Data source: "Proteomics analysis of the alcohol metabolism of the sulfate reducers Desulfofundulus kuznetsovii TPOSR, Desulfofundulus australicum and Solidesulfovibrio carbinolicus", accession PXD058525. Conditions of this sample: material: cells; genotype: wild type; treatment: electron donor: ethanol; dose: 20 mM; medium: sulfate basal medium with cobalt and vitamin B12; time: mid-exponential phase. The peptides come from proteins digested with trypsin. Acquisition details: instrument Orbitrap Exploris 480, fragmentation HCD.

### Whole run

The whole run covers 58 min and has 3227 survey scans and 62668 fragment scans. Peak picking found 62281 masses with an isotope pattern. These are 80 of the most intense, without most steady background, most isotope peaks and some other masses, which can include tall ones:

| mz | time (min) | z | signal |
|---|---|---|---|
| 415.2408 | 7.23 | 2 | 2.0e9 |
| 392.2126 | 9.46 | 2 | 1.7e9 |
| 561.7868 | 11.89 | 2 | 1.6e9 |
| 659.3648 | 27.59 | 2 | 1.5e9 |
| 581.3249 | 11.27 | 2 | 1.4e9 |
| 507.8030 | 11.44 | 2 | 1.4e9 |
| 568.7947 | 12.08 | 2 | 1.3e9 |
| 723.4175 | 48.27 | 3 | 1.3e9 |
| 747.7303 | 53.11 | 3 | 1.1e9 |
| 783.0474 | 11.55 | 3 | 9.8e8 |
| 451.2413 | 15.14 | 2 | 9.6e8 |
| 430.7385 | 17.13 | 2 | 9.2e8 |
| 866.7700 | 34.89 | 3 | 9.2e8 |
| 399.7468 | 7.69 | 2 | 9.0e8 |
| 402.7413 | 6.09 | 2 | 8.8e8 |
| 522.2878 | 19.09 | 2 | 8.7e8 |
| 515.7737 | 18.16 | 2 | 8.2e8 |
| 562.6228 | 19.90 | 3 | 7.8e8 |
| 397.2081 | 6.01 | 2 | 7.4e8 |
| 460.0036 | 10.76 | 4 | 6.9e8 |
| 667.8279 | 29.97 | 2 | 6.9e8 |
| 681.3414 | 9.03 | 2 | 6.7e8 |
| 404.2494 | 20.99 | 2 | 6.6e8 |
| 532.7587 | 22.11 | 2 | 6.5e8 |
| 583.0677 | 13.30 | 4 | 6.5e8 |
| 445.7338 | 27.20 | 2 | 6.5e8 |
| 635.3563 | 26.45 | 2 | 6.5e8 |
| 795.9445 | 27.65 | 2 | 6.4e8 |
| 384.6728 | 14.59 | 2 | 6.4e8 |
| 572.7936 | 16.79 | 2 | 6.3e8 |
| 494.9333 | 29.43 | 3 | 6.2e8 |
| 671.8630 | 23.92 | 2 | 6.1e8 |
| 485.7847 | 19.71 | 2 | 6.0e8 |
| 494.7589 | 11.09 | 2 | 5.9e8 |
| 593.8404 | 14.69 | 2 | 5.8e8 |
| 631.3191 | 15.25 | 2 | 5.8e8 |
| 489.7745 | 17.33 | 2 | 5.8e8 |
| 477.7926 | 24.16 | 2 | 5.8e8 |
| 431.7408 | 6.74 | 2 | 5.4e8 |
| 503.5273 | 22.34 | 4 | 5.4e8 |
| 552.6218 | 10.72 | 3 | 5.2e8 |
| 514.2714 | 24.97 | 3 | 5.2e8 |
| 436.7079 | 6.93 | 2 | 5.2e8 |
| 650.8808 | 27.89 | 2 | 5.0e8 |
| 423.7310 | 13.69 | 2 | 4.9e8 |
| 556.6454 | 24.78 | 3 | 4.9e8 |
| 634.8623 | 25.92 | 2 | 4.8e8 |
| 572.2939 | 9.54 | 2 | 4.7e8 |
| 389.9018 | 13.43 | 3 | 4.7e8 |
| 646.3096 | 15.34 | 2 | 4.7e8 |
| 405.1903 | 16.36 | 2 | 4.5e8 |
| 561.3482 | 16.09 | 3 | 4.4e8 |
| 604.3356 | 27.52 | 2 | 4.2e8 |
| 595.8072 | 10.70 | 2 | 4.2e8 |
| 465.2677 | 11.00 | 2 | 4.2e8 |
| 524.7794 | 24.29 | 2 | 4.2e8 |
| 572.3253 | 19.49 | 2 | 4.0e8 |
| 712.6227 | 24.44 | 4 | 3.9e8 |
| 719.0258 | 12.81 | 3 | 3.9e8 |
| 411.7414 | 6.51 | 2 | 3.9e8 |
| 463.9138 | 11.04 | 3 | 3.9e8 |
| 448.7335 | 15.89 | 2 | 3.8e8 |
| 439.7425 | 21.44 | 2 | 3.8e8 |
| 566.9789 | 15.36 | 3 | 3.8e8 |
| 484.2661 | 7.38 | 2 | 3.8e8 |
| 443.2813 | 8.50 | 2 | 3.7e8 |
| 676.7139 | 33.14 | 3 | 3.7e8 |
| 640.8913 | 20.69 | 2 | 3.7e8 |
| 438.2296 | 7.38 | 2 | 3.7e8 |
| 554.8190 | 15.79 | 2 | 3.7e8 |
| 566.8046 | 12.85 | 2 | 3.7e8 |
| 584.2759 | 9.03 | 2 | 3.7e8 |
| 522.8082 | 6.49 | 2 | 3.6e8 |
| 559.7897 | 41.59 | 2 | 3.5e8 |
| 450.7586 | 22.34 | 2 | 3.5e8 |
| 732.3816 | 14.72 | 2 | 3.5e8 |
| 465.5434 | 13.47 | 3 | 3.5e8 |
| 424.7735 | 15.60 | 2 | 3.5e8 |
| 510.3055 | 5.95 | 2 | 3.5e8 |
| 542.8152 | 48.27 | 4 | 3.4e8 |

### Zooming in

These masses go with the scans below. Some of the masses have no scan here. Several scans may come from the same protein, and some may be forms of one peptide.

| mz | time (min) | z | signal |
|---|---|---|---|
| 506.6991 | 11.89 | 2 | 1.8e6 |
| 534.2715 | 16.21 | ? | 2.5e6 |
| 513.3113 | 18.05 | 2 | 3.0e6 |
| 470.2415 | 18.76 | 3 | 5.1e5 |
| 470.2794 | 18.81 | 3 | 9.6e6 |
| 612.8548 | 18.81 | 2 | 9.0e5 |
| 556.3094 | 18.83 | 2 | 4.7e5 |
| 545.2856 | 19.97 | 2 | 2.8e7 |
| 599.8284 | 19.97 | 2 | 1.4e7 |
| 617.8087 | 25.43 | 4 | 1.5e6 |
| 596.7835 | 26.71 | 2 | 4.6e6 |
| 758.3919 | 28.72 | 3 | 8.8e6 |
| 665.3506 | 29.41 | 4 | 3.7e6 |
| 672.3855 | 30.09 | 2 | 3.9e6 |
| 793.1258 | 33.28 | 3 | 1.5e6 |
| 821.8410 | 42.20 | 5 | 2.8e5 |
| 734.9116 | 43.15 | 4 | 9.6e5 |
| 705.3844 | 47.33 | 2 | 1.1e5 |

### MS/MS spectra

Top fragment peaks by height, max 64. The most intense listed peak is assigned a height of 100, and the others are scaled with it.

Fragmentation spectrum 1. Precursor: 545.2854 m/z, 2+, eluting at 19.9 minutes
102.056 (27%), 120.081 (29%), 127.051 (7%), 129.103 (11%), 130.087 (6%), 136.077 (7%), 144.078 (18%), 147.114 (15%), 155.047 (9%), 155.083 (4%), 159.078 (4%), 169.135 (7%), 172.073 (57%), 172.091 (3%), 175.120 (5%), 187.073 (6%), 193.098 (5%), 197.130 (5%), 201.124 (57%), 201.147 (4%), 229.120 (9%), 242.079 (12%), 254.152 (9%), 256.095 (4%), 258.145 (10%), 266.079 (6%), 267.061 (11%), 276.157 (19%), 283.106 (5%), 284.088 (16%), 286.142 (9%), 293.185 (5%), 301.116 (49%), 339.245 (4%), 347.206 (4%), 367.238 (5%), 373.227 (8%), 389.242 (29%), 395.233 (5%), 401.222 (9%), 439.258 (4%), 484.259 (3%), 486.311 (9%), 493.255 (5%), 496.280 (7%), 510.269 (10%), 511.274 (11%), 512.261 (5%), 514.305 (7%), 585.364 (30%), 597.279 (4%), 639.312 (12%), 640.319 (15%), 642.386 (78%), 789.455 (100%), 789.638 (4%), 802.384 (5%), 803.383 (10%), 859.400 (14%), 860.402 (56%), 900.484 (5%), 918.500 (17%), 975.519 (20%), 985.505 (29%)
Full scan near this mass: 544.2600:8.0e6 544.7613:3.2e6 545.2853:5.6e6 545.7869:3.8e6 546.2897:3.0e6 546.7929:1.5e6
Peaks accounted for:
- y1+ +K, 147.114
- y2+ +E, 276.157
- y3+ +I, 389.242
- y5+ +PV, 585.364
- y5++, 293.185
- y6+ +G, 642.386
- y7+ +F, 789.455
- y7++, 395.233
- y8+ +E, 918.500
- y9+ +G, 975.519
- b2+ +NG, 172.073
- b3+ +E, 301.116
- y1-H2O+, 129.103
- y1-NH3+, 130.087
- y2-H2O+, 258.145
- y8-H2O+, 900.484
- b2-NH3+, 155.047
- b3-H2O+, 283.106
- b3-NH3+, 284.088
- a2+, 144.078
- internal-GP, 155.083
- internal-GE-CO, 159.078
- internal-PV-CO, 169.135
- internal-GE, 187.073
- internal-PV, 197.130
- internal-GPV, 254.152
- internal-GPVI, 367.238
- internal-FGPV, 401.222
- internal-PVIE, 439.258
- Imm-E, 102.056
- Imm-F, 120.081
Putative peptide: NGEFGPVIEK, 99%
Source protein: Hydroxylamine reductase (hcp, A0A4P6I3Q1, Solidesulfovibrio carbinolicus)

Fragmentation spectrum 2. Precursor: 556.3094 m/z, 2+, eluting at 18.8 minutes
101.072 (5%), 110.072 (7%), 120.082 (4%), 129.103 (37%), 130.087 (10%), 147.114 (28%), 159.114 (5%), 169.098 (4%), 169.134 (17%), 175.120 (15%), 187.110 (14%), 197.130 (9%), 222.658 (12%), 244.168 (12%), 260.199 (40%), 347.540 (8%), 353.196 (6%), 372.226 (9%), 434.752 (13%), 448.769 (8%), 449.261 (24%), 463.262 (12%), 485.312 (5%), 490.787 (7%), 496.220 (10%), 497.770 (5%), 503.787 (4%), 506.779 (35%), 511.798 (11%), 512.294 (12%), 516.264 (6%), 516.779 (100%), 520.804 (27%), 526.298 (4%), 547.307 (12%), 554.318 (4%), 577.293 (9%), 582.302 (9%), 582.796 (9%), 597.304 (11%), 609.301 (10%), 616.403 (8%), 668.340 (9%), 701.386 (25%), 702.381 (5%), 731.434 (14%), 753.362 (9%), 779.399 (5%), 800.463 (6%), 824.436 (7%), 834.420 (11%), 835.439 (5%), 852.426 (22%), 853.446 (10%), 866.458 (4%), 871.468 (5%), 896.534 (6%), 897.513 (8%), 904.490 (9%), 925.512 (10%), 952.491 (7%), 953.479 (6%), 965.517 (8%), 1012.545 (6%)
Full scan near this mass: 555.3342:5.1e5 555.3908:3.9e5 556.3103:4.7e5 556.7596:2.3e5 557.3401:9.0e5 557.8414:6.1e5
Peaks accounted for:
- y1+ +K, 147.114
- y2+ +L, 260.199
- y5+ +LKD, 616.403
- y6+ +D, 731.434
- y7++ +H, 434.752
- y8+ +G, 925.512
- y8++, 463.262
- y9+ +S, 1012.545
- y9++, 506.779
- b2+ +VS, 187.110
- b5+ +GHD, 496.220
- b6+ +L, 609.301
- b8+ +KD, 852.426
- b9+ +L, 965.517
- y1-H2O+, 129.103
- y1-NH3+, 130.087
- y4-H2O+, 485.312
- y9-H2O++, 497.770
- b2-H2O+, 169.098
- b8-H2O+, 834.420
- a2+, 159.114
- a8+, 824.436
- prec-H2O++, 547.307
- Imm-H, 110.072
Putative peptide: VSGHDLKDLK, 99%
Source protein: Hydroxylamine reductase (hcp, A0A4P6I3Q1, Solidesulfovibrio carbinolicus)

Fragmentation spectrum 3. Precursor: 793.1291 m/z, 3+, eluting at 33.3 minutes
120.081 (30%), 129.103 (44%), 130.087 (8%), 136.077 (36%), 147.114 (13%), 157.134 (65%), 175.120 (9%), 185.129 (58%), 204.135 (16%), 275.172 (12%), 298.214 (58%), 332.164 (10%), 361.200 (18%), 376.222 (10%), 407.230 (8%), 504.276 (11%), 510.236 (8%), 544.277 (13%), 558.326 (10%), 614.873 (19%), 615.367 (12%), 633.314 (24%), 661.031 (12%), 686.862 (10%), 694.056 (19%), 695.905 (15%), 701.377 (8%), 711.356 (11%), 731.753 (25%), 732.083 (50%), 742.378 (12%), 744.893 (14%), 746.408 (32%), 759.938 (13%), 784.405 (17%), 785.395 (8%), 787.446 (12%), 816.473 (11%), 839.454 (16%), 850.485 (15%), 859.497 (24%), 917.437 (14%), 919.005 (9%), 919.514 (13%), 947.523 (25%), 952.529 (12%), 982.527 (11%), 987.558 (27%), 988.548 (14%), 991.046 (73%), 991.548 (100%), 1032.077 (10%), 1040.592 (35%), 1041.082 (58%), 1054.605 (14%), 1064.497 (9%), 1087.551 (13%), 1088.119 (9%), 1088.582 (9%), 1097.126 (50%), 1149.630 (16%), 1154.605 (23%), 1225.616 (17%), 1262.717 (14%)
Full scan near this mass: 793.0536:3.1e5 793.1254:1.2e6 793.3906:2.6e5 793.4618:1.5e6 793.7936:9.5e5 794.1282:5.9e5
Peaks accounted for:
- y1+ +K, 147.114
- y2+ +G, 204.135
- y3+ +A, 275.172
- y4+ +T, 376.222
- y5+ +Q, 504.276
- y6+ +E, 633.314
- y7+ +L, 746.408
- y8+ +L, 859.497
- y9+ +Q, 987.558
- y10++ +K, 558.326
- y11++ +L, 614.873
- y15++, 850.485
- y16++ +H, 919.005
- y17++ +G, 947.523
- y18++ +S, 991.046
- y19++ +V, 1040.592
- y19+++, 694.056
- y20++ +L, 1097.126
- y20+++, 731.753
- b2+ +AI, 185.129
- b3+ +L, 298.214
- b11+, 1149.630
- b12+ +L, 1262.717
- b13++ +K, 695.905
- b14++ +Q, 759.938
- b15++ +L, 816.473
- y1-H2O+, 129.103
- y1-NH3+, 130.087
- y18-NH3++, 982.527
- y19-NH3++, 1032.077
- y20-H2O++, 1088.119
- a2+, 157.134
- prec-NH3+++, 787.446
- y20+++ 13C, 732.083
- y16++ 13C, 919.514
- y18++ 13C, 991.548
Putative peptide: AILVSGHDLKDLKQLLEQTAGK, 99%
Source protein: Hydroxylamine reductase (hcp, A0A4P6I3Q1, Solidesulfovibrio carbinolicus)

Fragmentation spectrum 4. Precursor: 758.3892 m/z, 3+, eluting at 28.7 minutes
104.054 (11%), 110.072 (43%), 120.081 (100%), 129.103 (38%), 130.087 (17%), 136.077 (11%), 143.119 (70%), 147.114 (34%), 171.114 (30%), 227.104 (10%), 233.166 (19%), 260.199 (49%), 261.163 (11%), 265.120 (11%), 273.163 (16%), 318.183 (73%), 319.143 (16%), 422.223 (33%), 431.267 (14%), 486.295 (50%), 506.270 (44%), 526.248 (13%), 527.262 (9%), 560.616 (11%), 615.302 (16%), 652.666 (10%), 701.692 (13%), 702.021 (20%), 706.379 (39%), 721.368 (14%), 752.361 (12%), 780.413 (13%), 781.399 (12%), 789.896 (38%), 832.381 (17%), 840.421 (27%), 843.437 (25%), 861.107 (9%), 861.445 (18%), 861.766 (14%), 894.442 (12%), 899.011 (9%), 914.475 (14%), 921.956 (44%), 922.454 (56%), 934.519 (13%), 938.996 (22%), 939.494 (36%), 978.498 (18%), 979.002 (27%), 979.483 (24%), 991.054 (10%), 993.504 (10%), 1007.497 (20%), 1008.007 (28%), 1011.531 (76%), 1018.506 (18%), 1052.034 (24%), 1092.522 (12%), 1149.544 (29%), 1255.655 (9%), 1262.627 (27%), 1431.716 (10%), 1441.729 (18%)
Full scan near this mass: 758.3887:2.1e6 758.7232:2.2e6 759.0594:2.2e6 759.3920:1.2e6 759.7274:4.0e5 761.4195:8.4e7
Peaks accounted for:
- y1+ +K, 147.114
- y2+ +L, 260.199
- y4+ +PE, 486.295
- y6+ +GY, 706.379
- y7+ +H, 843.437
- y7++, 422.223
- y8+ +A, 914.475
- y9+ +P, 1011.531
- y9++, 506.270
- y11+ +ML, 1255.655
- y13+ +GE, 1441.729
- y13++, 721.368
- y14++ +H, 789.896
- y15++ +T, 840.421
- y16++ +Y, 921.956
- y17++ +I, 978.498
- y17+++, 652.666
- y18++ +F, 1052.034
- y18+++, 701.692
- b2+ +GI, 171.114
- b3+ +F, 318.183
- b4+ +I, 431.267
- b9+, 1018.506
- b10+ +M, 1149.544
- b11+ +L, 1262.627
- b16++, 894.442
- b18++ +PE, 1007.497
- y1-H2O+, 129.103
- y1-NH3+, 130.087
- y9-H2O+, 993.504
- a2+, 143.119
- internal-PE, 227.104
- internal-IF-CO, 233.166
- internal-IF, 261.163
- internal-YT, 265.120
- internal-PAHGY, 526.248
- Imm-M, 104.054
- Imm-H, 110.072
- Imm-F, 120.081
- Imm-Y, 136.077
- y18+++ 13C, 702.021
- y16++ 13C, 922.454
- y17++ 13C, 979.002
- b18++ 13C, 1008.007
Putative peptide: GIFIYTHGEMLPAHGYPELK, 99%
Source protein: Hydroxylamine reductase (hcp, A0A4P6I3Q1, Solidesulfovibrio carbinolicus)

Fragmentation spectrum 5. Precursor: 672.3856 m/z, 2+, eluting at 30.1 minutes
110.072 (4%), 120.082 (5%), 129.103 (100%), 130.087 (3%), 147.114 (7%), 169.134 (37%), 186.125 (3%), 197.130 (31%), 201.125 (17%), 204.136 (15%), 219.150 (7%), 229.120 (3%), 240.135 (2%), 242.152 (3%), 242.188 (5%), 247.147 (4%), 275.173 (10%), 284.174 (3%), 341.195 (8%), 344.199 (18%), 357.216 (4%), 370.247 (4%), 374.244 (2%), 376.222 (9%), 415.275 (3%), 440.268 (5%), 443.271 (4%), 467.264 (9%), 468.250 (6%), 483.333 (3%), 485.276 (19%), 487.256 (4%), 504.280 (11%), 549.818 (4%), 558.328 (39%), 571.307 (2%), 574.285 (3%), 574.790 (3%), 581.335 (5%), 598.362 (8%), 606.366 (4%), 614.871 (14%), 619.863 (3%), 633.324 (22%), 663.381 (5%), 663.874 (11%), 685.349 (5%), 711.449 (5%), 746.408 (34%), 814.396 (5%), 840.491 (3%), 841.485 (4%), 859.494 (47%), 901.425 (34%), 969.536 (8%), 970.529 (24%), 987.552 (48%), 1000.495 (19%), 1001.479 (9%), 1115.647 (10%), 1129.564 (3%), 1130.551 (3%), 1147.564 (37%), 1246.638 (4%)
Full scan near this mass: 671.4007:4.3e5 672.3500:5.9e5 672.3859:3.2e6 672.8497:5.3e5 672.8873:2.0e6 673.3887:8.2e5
Compared with scan 3, this peptide measures about 1033.61 Da lighter. Recurring here: that scan's y4+, y5+, y6+, y7+, y8+, y9+, y10++ and y11++.
Peaks accounted for:
- y1+ +K, 147.114
- y2+ +G, 204.136
- y3+ +A, 275.173
- y4+ +T, 376.222
- y5+ +Q, 504.280
- y6+ +E, 633.324
- y7+ +L, 746.408
- y8+ +L, 859.494
- y9+ +Q, 987.552
- y10+ +K, 1115.647
- y10++, 558.328
- y11++ +L, 614.871
- b2+ +DL, 229.120
- b3+ +K, 357.216
- b4+ +Q, 485.276
- b5+ +L, 598.362
- b6+ +L, 711.449
- b7+ +E, 840.491
- y1-H2O+, 129.103
- y1-NH3+, 130.087
- y2-H2O+, 186.125
- y5-NH3+, 487.256
- y8-H2O+, 841.485
- y9-H2O+, 969.536
- y9-NH3+, 970.529
- y10-NH3++, 549.818
- b4-H2O+, 467.264
- b4-NH3+, 468.250
- b5-NH3+, 581.335
- a2+, 201.125
- prec-H2O++, 663.381
- prec-NH3++, 663.874
- internal-QL, 242.152
- internal-LK, 242.188
- internal-LKQ, 370.247
- internal-LKQL, 483.333
Putative peptide: DLKQLLEQTAGK, 99%
Source protein: Hydroxylamine reductase (hcp, A0A4P6I3Q1, Solidesulfovibrio carbinolicus)

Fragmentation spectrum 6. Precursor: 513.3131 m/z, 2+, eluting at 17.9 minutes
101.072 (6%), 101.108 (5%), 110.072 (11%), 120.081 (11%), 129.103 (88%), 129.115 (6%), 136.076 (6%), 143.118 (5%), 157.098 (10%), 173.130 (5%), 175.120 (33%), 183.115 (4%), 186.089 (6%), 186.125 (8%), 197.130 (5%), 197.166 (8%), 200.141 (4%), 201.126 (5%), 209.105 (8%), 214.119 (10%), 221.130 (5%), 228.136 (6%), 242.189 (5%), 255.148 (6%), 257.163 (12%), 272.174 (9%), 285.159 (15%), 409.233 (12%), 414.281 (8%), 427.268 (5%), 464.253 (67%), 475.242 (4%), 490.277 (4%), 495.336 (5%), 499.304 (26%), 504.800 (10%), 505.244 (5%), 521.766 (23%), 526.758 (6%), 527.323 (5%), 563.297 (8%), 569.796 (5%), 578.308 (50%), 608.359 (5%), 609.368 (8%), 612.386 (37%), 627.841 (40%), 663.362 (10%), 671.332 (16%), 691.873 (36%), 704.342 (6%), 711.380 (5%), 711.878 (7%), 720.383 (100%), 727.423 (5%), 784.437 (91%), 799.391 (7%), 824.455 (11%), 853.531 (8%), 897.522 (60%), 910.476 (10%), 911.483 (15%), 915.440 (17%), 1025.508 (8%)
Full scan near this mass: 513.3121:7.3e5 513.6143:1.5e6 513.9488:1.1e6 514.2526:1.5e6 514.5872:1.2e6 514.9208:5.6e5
Peaks accounted for:
- y1+ +R, 175.120
- y2+ +P, 272.174
- y5+ +GGI, 499.304
- y6+ +I, 612.386
- y7+ +D, 727.423
- y8+ +G, 784.437
- y9+ +L, 897.522
- b2+ +KL, 242.189
- b5+ +GDI, 527.323
- y2-NH3+, 255.148
- a1+, 101.108
- prec-NH3++, 504.800
- internal-IGG, 228.136
- Imm-R, 129.115
Putative peptide: KLGDIGGIPR, 99%
Source protein: Hydroxylamine reductase (hcp, A0A4P6I3Q1, Solidesulfovibrio carbinolicus)

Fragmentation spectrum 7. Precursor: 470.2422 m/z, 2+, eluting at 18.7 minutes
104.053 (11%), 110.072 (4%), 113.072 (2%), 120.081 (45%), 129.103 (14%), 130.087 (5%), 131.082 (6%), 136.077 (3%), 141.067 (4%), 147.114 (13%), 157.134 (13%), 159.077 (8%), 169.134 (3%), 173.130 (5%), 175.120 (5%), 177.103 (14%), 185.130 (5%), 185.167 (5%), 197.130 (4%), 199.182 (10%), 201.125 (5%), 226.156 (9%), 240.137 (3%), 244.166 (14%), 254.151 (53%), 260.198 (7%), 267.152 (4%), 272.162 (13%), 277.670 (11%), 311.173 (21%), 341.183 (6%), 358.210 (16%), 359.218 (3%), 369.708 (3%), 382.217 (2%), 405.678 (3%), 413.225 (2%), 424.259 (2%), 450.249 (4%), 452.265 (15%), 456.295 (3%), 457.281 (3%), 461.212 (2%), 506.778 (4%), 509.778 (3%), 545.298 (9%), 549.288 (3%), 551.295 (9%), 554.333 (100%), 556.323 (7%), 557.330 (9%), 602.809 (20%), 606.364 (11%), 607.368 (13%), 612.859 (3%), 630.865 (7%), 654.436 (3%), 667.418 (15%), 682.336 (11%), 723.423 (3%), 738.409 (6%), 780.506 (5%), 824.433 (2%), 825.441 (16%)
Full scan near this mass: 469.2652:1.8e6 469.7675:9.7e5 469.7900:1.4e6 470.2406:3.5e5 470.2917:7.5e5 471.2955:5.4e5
Peaks accounted for:
- y1+ +R, 175.120
- y4+ +GFA, 450.249
- y5+ +T, 551.295
- y6+ +M, 682.336
- b2+ +GT, 159.077
- b2-H2O+, 141.067
- b3-H2O+, 240.137
- a2+, 131.082
- Imm-M, 104.053
- Imm-F, 120.081
Putative peptide: GTVMTGFAR, 80%
Source protein: Hydroxylamine reductase (hcp, A0A4P6I3Q1, Solidesulfovibrio carbinolicus), if the peptide is right

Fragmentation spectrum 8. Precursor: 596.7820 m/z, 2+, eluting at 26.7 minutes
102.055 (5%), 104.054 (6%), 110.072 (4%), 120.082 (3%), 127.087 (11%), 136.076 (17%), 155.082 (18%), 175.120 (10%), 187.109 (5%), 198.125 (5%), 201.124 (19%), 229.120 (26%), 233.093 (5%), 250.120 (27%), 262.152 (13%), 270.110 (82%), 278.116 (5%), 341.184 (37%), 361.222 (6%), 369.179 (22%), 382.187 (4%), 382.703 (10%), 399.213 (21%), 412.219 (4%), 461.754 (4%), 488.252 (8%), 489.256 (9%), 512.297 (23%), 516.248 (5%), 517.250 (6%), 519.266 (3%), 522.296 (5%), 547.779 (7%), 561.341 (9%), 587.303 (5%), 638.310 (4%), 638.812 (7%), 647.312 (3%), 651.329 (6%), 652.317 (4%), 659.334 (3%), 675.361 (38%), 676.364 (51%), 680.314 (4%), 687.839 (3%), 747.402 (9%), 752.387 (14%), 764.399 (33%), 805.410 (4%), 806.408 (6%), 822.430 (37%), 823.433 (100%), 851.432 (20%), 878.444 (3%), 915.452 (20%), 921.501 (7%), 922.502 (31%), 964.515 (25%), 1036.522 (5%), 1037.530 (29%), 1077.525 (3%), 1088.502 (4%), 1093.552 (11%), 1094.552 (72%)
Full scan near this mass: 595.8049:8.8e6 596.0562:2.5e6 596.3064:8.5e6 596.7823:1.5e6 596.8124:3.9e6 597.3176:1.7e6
Peaks accounted for:
- y4+, 522.296
- y6+ +TE, 752.387
- y7+ +Y, 915.452
- b2+ +NY, 278.116
- a2+, 250.120
- Imm-E, 102.055
- Imm-F, 120.082
- Imm-Y, 136.076
Putative peptide: NYYTEFVEK, 90%
Source protein: Hydroxylamine reductase (hcp, A0A4P6I3Q1, Solidesulfovibrio carbinolicus)
Likely interfering peptide: QM(+15.99)SLLLRRPPGREAYPGDVFYLHSR, charge 5, m/z 595.72; its peaks: y1+ 175.120, y2+ 262.152, y3+ 399.213, y4+ 512.297, y5+ 675.361, y6+ 822.430, y7+ 921.501, y8+ 1036.522, y9+ 1093.552

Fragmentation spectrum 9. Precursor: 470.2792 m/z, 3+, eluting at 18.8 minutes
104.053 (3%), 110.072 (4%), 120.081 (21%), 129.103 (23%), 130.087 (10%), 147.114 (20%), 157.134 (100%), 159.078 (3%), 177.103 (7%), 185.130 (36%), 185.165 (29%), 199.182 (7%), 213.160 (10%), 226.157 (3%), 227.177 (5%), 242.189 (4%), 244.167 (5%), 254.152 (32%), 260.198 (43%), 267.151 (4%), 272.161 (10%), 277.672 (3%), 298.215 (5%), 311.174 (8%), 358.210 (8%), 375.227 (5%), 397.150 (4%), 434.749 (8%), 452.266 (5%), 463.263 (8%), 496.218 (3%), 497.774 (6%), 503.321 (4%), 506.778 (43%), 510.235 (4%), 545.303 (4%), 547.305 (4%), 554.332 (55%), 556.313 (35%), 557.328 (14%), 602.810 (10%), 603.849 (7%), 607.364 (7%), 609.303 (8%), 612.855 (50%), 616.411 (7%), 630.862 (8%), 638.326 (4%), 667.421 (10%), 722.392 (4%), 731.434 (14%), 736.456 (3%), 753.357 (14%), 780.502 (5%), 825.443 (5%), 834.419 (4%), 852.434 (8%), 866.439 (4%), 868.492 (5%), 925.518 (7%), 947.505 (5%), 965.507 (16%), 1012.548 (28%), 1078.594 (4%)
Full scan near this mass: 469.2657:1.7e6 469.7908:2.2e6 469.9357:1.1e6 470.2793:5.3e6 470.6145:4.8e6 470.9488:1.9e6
Compared with scan 2, this peptide measures about 297.21 Da heavier. The peaks in common include scan 2's y2+, y5+, y6+, y7++, y8+, y8++, y9+ and y9++.
Peaks accounted for:
- y1+ +K, 147.114
- y2+ +L, 260.198
- y3+ +D, 375.227
- y4+ +K, 503.321
- y5+ +L, 616.411
- y6+ +D, 731.434
- y7+ +H, 868.492
- y7++, 434.749
- y8+ +G, 925.518
- y8++, 463.263
- y9+ +S, 1012.548
- y9++, 506.778
- y10++ +V, 556.313
- y11++ +L, 612.855
- b2+ +AI, 185.130
- b3+ +L, 298.215
- y1-H2O+, 129.103
- y1-NH3+, 130.087
- y2-H2O+, 242.189
- y9-H2O++, 497.774
- y10-H2O++, 547.305
- y11-H2O++, 603.849
- a2+, 157.134
- internal-LV-CO, 185.165
- internal-IL-CO, 199.182
- internal-LV, 213.160
- internal-IL, 227.177
- internal-SGHD, 397.150
- Imm-H, 110.072
Putative peptide: AILVSGHDLKDLK, 99%
Source protein: Hydroxylamine reductase (hcp, A0A4P6I3Q1, Solidesulfovibrio carbinolicus)

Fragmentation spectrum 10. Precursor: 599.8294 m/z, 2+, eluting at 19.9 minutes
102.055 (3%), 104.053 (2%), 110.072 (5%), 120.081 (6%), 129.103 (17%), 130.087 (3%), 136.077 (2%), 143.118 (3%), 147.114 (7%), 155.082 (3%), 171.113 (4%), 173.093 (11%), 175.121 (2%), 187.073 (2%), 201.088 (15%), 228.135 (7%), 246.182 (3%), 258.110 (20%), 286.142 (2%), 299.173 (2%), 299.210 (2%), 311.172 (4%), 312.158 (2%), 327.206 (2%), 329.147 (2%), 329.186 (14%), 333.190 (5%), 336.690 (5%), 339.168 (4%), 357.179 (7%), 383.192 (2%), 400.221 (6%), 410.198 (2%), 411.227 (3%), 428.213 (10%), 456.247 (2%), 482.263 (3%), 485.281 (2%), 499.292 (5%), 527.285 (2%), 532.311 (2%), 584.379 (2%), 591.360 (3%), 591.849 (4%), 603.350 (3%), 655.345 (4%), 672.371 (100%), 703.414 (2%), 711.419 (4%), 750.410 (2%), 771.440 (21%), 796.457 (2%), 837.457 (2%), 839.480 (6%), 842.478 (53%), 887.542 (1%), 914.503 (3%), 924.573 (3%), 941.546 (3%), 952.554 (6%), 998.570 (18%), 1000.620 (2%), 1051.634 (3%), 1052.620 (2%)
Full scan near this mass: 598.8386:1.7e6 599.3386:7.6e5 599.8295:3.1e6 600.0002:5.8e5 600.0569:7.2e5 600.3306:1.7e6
Peaks accounted for:
- y1+ +R, 175.121
- y3+ +TG, 333.190
- y6+ +PLE, 672.371
- y6++, 336.690
- y7+ +V, 771.440
- y8+ +A, 842.478
- y9+ +V, 941.546
- y10+ +G, 998.570
- b2+ +AE, 201.088
- b3+ +G, 258.110
- b4+ +V, 357.179
- b5+ +A, 428.213
- b6+ +V, 527.285
- y6-NH3+, 655.345
- b4-H2O+, 339.168
- a2+, 173.093
- a4+, 329.186
- a5+, 400.221
- a6+, 499.292
- internal-VA-CO, 143.118
- internal-VA, 171.113
- internal-EG, 187.073
- internal-GVA, 228.135
- internal-EGV, 286.142
- internal-GVAV, 327.206
- Imm-E, 102.055
Putative peptide: AEGVAVPLETGR, 99%
Source protein: Hydroxylamine reductase (hcp, A0A4P6I3Q1, Solidesulfovibrio carbinolicus)

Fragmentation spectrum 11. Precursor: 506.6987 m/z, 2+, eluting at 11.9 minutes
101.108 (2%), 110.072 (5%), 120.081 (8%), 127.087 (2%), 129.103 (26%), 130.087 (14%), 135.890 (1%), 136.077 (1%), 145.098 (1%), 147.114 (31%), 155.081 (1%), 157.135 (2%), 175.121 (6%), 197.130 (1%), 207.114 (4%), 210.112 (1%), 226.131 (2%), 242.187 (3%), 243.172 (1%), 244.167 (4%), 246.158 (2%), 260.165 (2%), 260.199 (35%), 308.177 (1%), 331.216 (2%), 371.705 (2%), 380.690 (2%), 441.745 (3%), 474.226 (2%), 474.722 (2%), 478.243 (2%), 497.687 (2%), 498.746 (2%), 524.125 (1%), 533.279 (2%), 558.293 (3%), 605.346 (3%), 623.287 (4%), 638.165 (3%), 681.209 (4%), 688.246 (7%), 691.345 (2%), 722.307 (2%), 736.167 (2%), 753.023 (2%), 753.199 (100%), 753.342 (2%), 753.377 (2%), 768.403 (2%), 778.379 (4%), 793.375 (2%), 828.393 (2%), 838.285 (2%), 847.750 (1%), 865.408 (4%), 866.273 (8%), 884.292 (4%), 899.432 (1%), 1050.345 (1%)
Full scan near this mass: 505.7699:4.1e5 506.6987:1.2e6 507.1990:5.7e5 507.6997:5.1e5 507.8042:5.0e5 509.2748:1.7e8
Peaks accounted for: none
Putative peptide: unassigned

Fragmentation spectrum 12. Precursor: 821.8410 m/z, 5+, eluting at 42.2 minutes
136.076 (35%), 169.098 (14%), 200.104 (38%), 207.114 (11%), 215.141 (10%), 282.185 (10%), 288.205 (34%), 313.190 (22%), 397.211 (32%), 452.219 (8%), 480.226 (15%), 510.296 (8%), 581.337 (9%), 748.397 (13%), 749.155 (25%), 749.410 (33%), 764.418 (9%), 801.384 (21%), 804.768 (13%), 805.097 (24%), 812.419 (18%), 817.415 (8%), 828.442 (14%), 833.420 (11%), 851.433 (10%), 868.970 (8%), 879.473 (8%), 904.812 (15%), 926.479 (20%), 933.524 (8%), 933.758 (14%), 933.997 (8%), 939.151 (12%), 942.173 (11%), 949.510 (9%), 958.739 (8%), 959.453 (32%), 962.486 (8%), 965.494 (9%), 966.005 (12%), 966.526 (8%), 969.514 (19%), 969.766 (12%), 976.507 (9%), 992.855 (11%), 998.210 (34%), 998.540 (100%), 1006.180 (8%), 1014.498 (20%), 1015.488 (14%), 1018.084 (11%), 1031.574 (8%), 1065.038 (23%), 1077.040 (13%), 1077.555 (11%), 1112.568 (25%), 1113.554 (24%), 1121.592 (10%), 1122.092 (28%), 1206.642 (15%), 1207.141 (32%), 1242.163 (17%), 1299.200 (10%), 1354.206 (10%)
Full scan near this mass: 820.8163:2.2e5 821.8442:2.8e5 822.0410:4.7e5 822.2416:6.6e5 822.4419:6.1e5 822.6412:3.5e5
Peaks accounted for:
- y2+ +IR, 288.205
- y8+, 959.453
- y8++, 480.226
- y17++, 965.494
- y19++ +AQ, 1065.038
- y20++ +I, 1121.592
- y22++ +GL, 1206.642
- y22+++, 804.768
- y23+++ +A, 828.442
- y26+++ +LDL, 942.173
- y28+++ +PA, 998.210
- b2+ +AQ, 200.104
- b3+ +L, 313.190
- b9+, 851.433
- b10+ +Y, 1014.498
- b11+ +V, 1113.554
- b25++, 1242.163
- y20-H2O++, 1112.568
- b9-H2O+, 833.420
- internal-PAL, 282.185
- internal-LPEG, 397.211
- internal-PEGPA, 452.219
- internal-PALDL, 510.296
- internal-PALDLA, 581.337
- Imm-Y, 136.076
- y22+++ 13C, 805.097
- y28+++ 13C, 998.540
- y22++ 13C, 1207.141
Putative peptide: AQLPEGPASYVPALDLAGLIAQGHIHGLKDIPETNDDIR, 90%
Source protein: Hydroxylamine reductase (hcp, A0A4P6I3Q1, Solidesulfovibrio carbinolicus)

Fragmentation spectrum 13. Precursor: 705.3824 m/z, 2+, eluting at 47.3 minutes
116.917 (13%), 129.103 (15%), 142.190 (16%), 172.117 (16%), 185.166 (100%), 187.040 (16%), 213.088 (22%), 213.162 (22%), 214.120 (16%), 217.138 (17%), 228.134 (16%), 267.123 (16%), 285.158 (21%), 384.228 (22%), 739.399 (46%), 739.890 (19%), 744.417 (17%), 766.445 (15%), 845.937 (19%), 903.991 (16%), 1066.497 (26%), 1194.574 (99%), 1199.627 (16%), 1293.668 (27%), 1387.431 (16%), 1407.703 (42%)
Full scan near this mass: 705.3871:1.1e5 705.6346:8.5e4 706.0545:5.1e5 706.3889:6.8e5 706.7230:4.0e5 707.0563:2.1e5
Peaks accounted for: none
Putative peptide: no reliable match

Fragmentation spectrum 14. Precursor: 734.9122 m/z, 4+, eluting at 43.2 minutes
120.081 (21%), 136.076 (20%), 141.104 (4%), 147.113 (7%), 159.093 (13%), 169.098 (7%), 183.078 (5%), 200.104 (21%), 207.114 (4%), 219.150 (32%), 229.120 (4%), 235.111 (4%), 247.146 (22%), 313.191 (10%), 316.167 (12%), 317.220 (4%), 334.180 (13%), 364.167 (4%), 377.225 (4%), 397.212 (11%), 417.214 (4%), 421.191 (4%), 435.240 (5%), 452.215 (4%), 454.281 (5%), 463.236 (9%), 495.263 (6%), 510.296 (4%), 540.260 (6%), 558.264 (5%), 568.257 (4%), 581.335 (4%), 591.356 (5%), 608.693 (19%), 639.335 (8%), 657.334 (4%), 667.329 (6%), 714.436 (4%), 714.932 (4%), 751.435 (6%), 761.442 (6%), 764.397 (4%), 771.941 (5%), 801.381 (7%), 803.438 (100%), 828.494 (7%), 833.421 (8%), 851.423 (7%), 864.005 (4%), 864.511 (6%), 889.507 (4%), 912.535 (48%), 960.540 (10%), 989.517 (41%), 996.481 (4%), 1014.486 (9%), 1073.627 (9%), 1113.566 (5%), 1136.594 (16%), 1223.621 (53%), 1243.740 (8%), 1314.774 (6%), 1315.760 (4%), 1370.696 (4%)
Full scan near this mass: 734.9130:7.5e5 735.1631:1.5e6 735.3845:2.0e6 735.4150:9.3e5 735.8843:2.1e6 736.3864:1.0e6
Compared with scan 12, the neutral mass is about 1168.55 Da lighter. Recurring here: scan 12's b2+, b3+, b9+, b10+ and b11+. Shifted by that mass, divided by the ion's charge: scan 12's y28+++ to 608.693 (y18+++ here).
Peaks accounted for:
- y1+ +K, 147.113
- y3+ +GL, 317.220
- y4+ +H, 454.281
- y7+ +GHI, 761.442
- y8+ +Q, 889.507
- y9+ +A, 960.540
- y10+ +I, 1073.627
- y12+ +GL, 1243.740
- y13+ +A, 1314.774
- y14++ +L, 714.436
- y15++ +D, 771.941
- y16++ +L, 828.494
- y17++ +A, 864.005
- y18++ +P, 912.535
- y18+++, 608.693
- b2+ +AQ, 200.104
- b3+ +L, 313.191
- b8+, 764.397
- b9+ +S, 851.423
- b10+ +Y, 1014.486
- b11+ +V, 1113.566
- b2-NH3+, 183.078
- b9-H2O+, 833.421
- b10-H2O+, 996.481
- internal-LPEG, 397.212
- internal-PEGPA, 452.215
- internal-PALDL, 510.296
- internal-PALDLA, 581.335
- Imm-Y, 136.076
- y14++ 13C, 714.932
- y17++ 13C, 864.511
Putative peptide: AQLPEGPASYVPALDLAGLIAQGHIHGLK, 99%
Source protein: Hydroxylamine reductase (hcp, A0A4P6I3Q1, Solidesulfovibrio carbinolicus)
Likely interfering peptide: VFSFWPDTIMVK, charge 2, m/z 735.38; its peaks: b2+ 247.146, b3+ 334.180, y3+ 377.225, y5+ 591.356, b5+ 667.329, y7+ 803.438, y8+ 989.517, y9+ 1136.594, y10+ 1223.621, y11+ 1370.696

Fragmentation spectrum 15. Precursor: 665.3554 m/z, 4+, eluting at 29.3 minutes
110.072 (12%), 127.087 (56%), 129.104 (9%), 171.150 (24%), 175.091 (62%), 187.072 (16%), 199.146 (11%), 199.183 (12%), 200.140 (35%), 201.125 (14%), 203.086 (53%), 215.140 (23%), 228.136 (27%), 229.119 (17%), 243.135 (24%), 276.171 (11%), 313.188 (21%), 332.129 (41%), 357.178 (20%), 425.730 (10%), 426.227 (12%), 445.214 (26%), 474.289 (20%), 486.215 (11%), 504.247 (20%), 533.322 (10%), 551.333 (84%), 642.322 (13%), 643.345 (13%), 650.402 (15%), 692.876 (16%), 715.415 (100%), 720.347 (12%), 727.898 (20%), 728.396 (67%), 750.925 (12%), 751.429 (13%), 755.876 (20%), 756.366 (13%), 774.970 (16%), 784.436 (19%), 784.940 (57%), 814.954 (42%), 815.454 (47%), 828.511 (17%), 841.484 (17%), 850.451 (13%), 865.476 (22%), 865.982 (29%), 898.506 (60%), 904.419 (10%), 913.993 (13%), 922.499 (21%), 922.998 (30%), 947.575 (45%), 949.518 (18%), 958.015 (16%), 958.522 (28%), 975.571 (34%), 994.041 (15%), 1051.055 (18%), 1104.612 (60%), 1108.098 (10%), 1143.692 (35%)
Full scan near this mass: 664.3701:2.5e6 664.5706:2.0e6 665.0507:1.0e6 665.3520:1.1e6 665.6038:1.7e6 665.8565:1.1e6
Peaks accounted for:
- y5+, 551.333
- y5++, 276.171
- y6+ +V, 650.402
- y9+ +PTV, 947.575
- y9++, 474.289
- y11+ +PV, 1143.692
- y14++ +YGH, 750.925
- y16++ +GA, 814.954
- y17++ +T, 865.476
- y18++ +N, 922.499
- y19++ +A, 958.015
- y21++ +DA, 1051.055
- b2+ +AM, 203.086
- b3+ +E, 332.129
- b4+ +L, 445.214
- y1-H2O+, 129.104
- y18-NH3++, 913.993
- a2+, 175.091
- Imm-H, 110.072
- y14++ 13C, 751.429
- y16++ 13C, 815.454
- y17++ 13C, 865.982
- y18++ 13C, 922.998
- y19++ 13C, 958.522
Putative peptide: AMELLDAANTGAYGHPVPTVVPLGHK, 99%
Source protein: Hydroxylamine reductase (hcp, A0A4P6I3Q1, Solidesulfovibrio carbinolicus)

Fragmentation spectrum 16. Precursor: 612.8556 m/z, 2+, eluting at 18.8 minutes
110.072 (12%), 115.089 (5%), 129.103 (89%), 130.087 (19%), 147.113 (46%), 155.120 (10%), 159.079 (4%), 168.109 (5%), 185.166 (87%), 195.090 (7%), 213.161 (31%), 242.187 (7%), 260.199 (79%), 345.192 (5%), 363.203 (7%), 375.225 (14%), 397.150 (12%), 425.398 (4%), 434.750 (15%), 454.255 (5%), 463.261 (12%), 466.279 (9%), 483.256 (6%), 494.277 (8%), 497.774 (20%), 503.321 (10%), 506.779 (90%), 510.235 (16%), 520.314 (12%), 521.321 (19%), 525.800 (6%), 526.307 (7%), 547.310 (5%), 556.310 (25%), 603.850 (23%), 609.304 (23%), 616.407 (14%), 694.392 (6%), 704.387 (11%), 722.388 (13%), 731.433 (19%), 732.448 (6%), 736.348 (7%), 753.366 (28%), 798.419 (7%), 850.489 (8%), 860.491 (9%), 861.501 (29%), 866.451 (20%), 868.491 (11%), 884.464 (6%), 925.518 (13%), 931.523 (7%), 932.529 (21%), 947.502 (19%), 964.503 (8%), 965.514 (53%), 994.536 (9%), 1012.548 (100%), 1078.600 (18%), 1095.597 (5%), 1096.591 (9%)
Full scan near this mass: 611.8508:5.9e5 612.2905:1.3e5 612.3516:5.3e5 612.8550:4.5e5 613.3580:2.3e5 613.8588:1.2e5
Relative to scan 2, this peptide measures about 113.09 Da heavier. Recurring here: scan 2's y2+, y5+, y6+, y7++, y8+, y8++, y9+ and y9++. Shifted by that mass: that scan's b5+ to 609.304 (b6+ here), b6+ to 722.388 (b7+ here), b8+ to 965.514 (b9+ here), b9+ to 1078.600 (b10+ here).
Peaks accounted for:
- y1+ +K, 147.113
- y2+ +L, 260.199
- y3+ +D, 375.225
- y4+ +K, 503.321
- y5+ +L, 616.407
- y6+ +D, 731.433
- y7+ +H, 868.491
- y7++, 434.750
- y8+ +G, 925.518
- y8++, 463.261
- y9+ +S, 1012.548
- y9++, 506.779
- y10++ +V, 556.310
- b2+ +LV, 213.161
- b5+ +SGH, 494.277
- b6+ +D, 609.304
- b7+ +L, 722.388
- b8+ +K, 850.489
- b9+ +D, 965.514
- b9++, 483.256
- b10+ +L, 1078.600
- y1-H2O+, 129.103
- y1-NH3+, 130.087
- y2-H2O+, 242.187
- y8-H2O++, 454.255
- y9-H2O+, 994.536
- y9-H2O++, 497.774
- y10-H2O++, 547.310
- b7-H2O+, 704.387
- b9-H2O+, 947.502
- a2+, 185.166
- a5+, 466.279
- a7+, 694.392
- prec-H2O++, 603.850
- internal-GH, 195.090
- internal-SGHD, 397.150
- Imm-H, 110.072
Putative peptide: LVSGHDLKDLK, 99%
Source protein: Hydroxylamine reductase (hcp, A0A4P6I3Q1, Solidesulfovibrio carbinolicus)

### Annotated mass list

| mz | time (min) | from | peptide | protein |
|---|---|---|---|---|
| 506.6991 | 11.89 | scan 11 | unknown | - |
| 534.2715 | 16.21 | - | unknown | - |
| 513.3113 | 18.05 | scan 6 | KLGDIGGIPR | hcp |
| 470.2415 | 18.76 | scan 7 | GTVMTGFAR (uncertain) | hcp, if the peptide is right |
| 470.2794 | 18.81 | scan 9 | AILVSGHDLKDLK | hcp |
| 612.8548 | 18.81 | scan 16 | LVSGHDLKDLK | hcp |
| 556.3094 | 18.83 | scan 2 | VSGHDLKDLK | hcp |
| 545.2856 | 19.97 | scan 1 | NGEFGPVIEK | hcp |
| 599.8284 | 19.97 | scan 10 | AEGVAVPLETGR | hcp |
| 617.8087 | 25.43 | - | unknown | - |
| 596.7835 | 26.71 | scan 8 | NYYTEFVEK | hcp |
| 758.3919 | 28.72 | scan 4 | GIFIYTHGEMLPAHGYPELK | hcp |
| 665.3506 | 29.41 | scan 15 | AMELLDAANTGAYGHPVPTVVPLGHK | hcp |
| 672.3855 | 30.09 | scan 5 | DLKQLLEQTAGK | hcp |
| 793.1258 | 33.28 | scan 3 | AILVSGHDLKDLKQLLEQTAGK | hcp |
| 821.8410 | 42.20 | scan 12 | AQLPEGPASYVPALDLAGLIAQGHIHGLKDIPETNDDIR | hcp |
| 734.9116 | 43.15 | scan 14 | AQLPEGPASYVPALDLAGLIAQGHIHGLK | hcp |
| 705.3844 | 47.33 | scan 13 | unknown | - |

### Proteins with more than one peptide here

- Scans 1, 2, 3, 4, 5, 6, 8, 9, 10, 12, 14, 15 and 16: 13 peptides of Hydroxylamine reductase (hcp, A0A4P6I3Q1, Solidesulfovibrio carbinolicus). These scans cover residues 50-61, 101-139, 204-229, 233-274, 335-344, 402-410 and 431-440 of its 538 residues. Scan 7 may belong here too.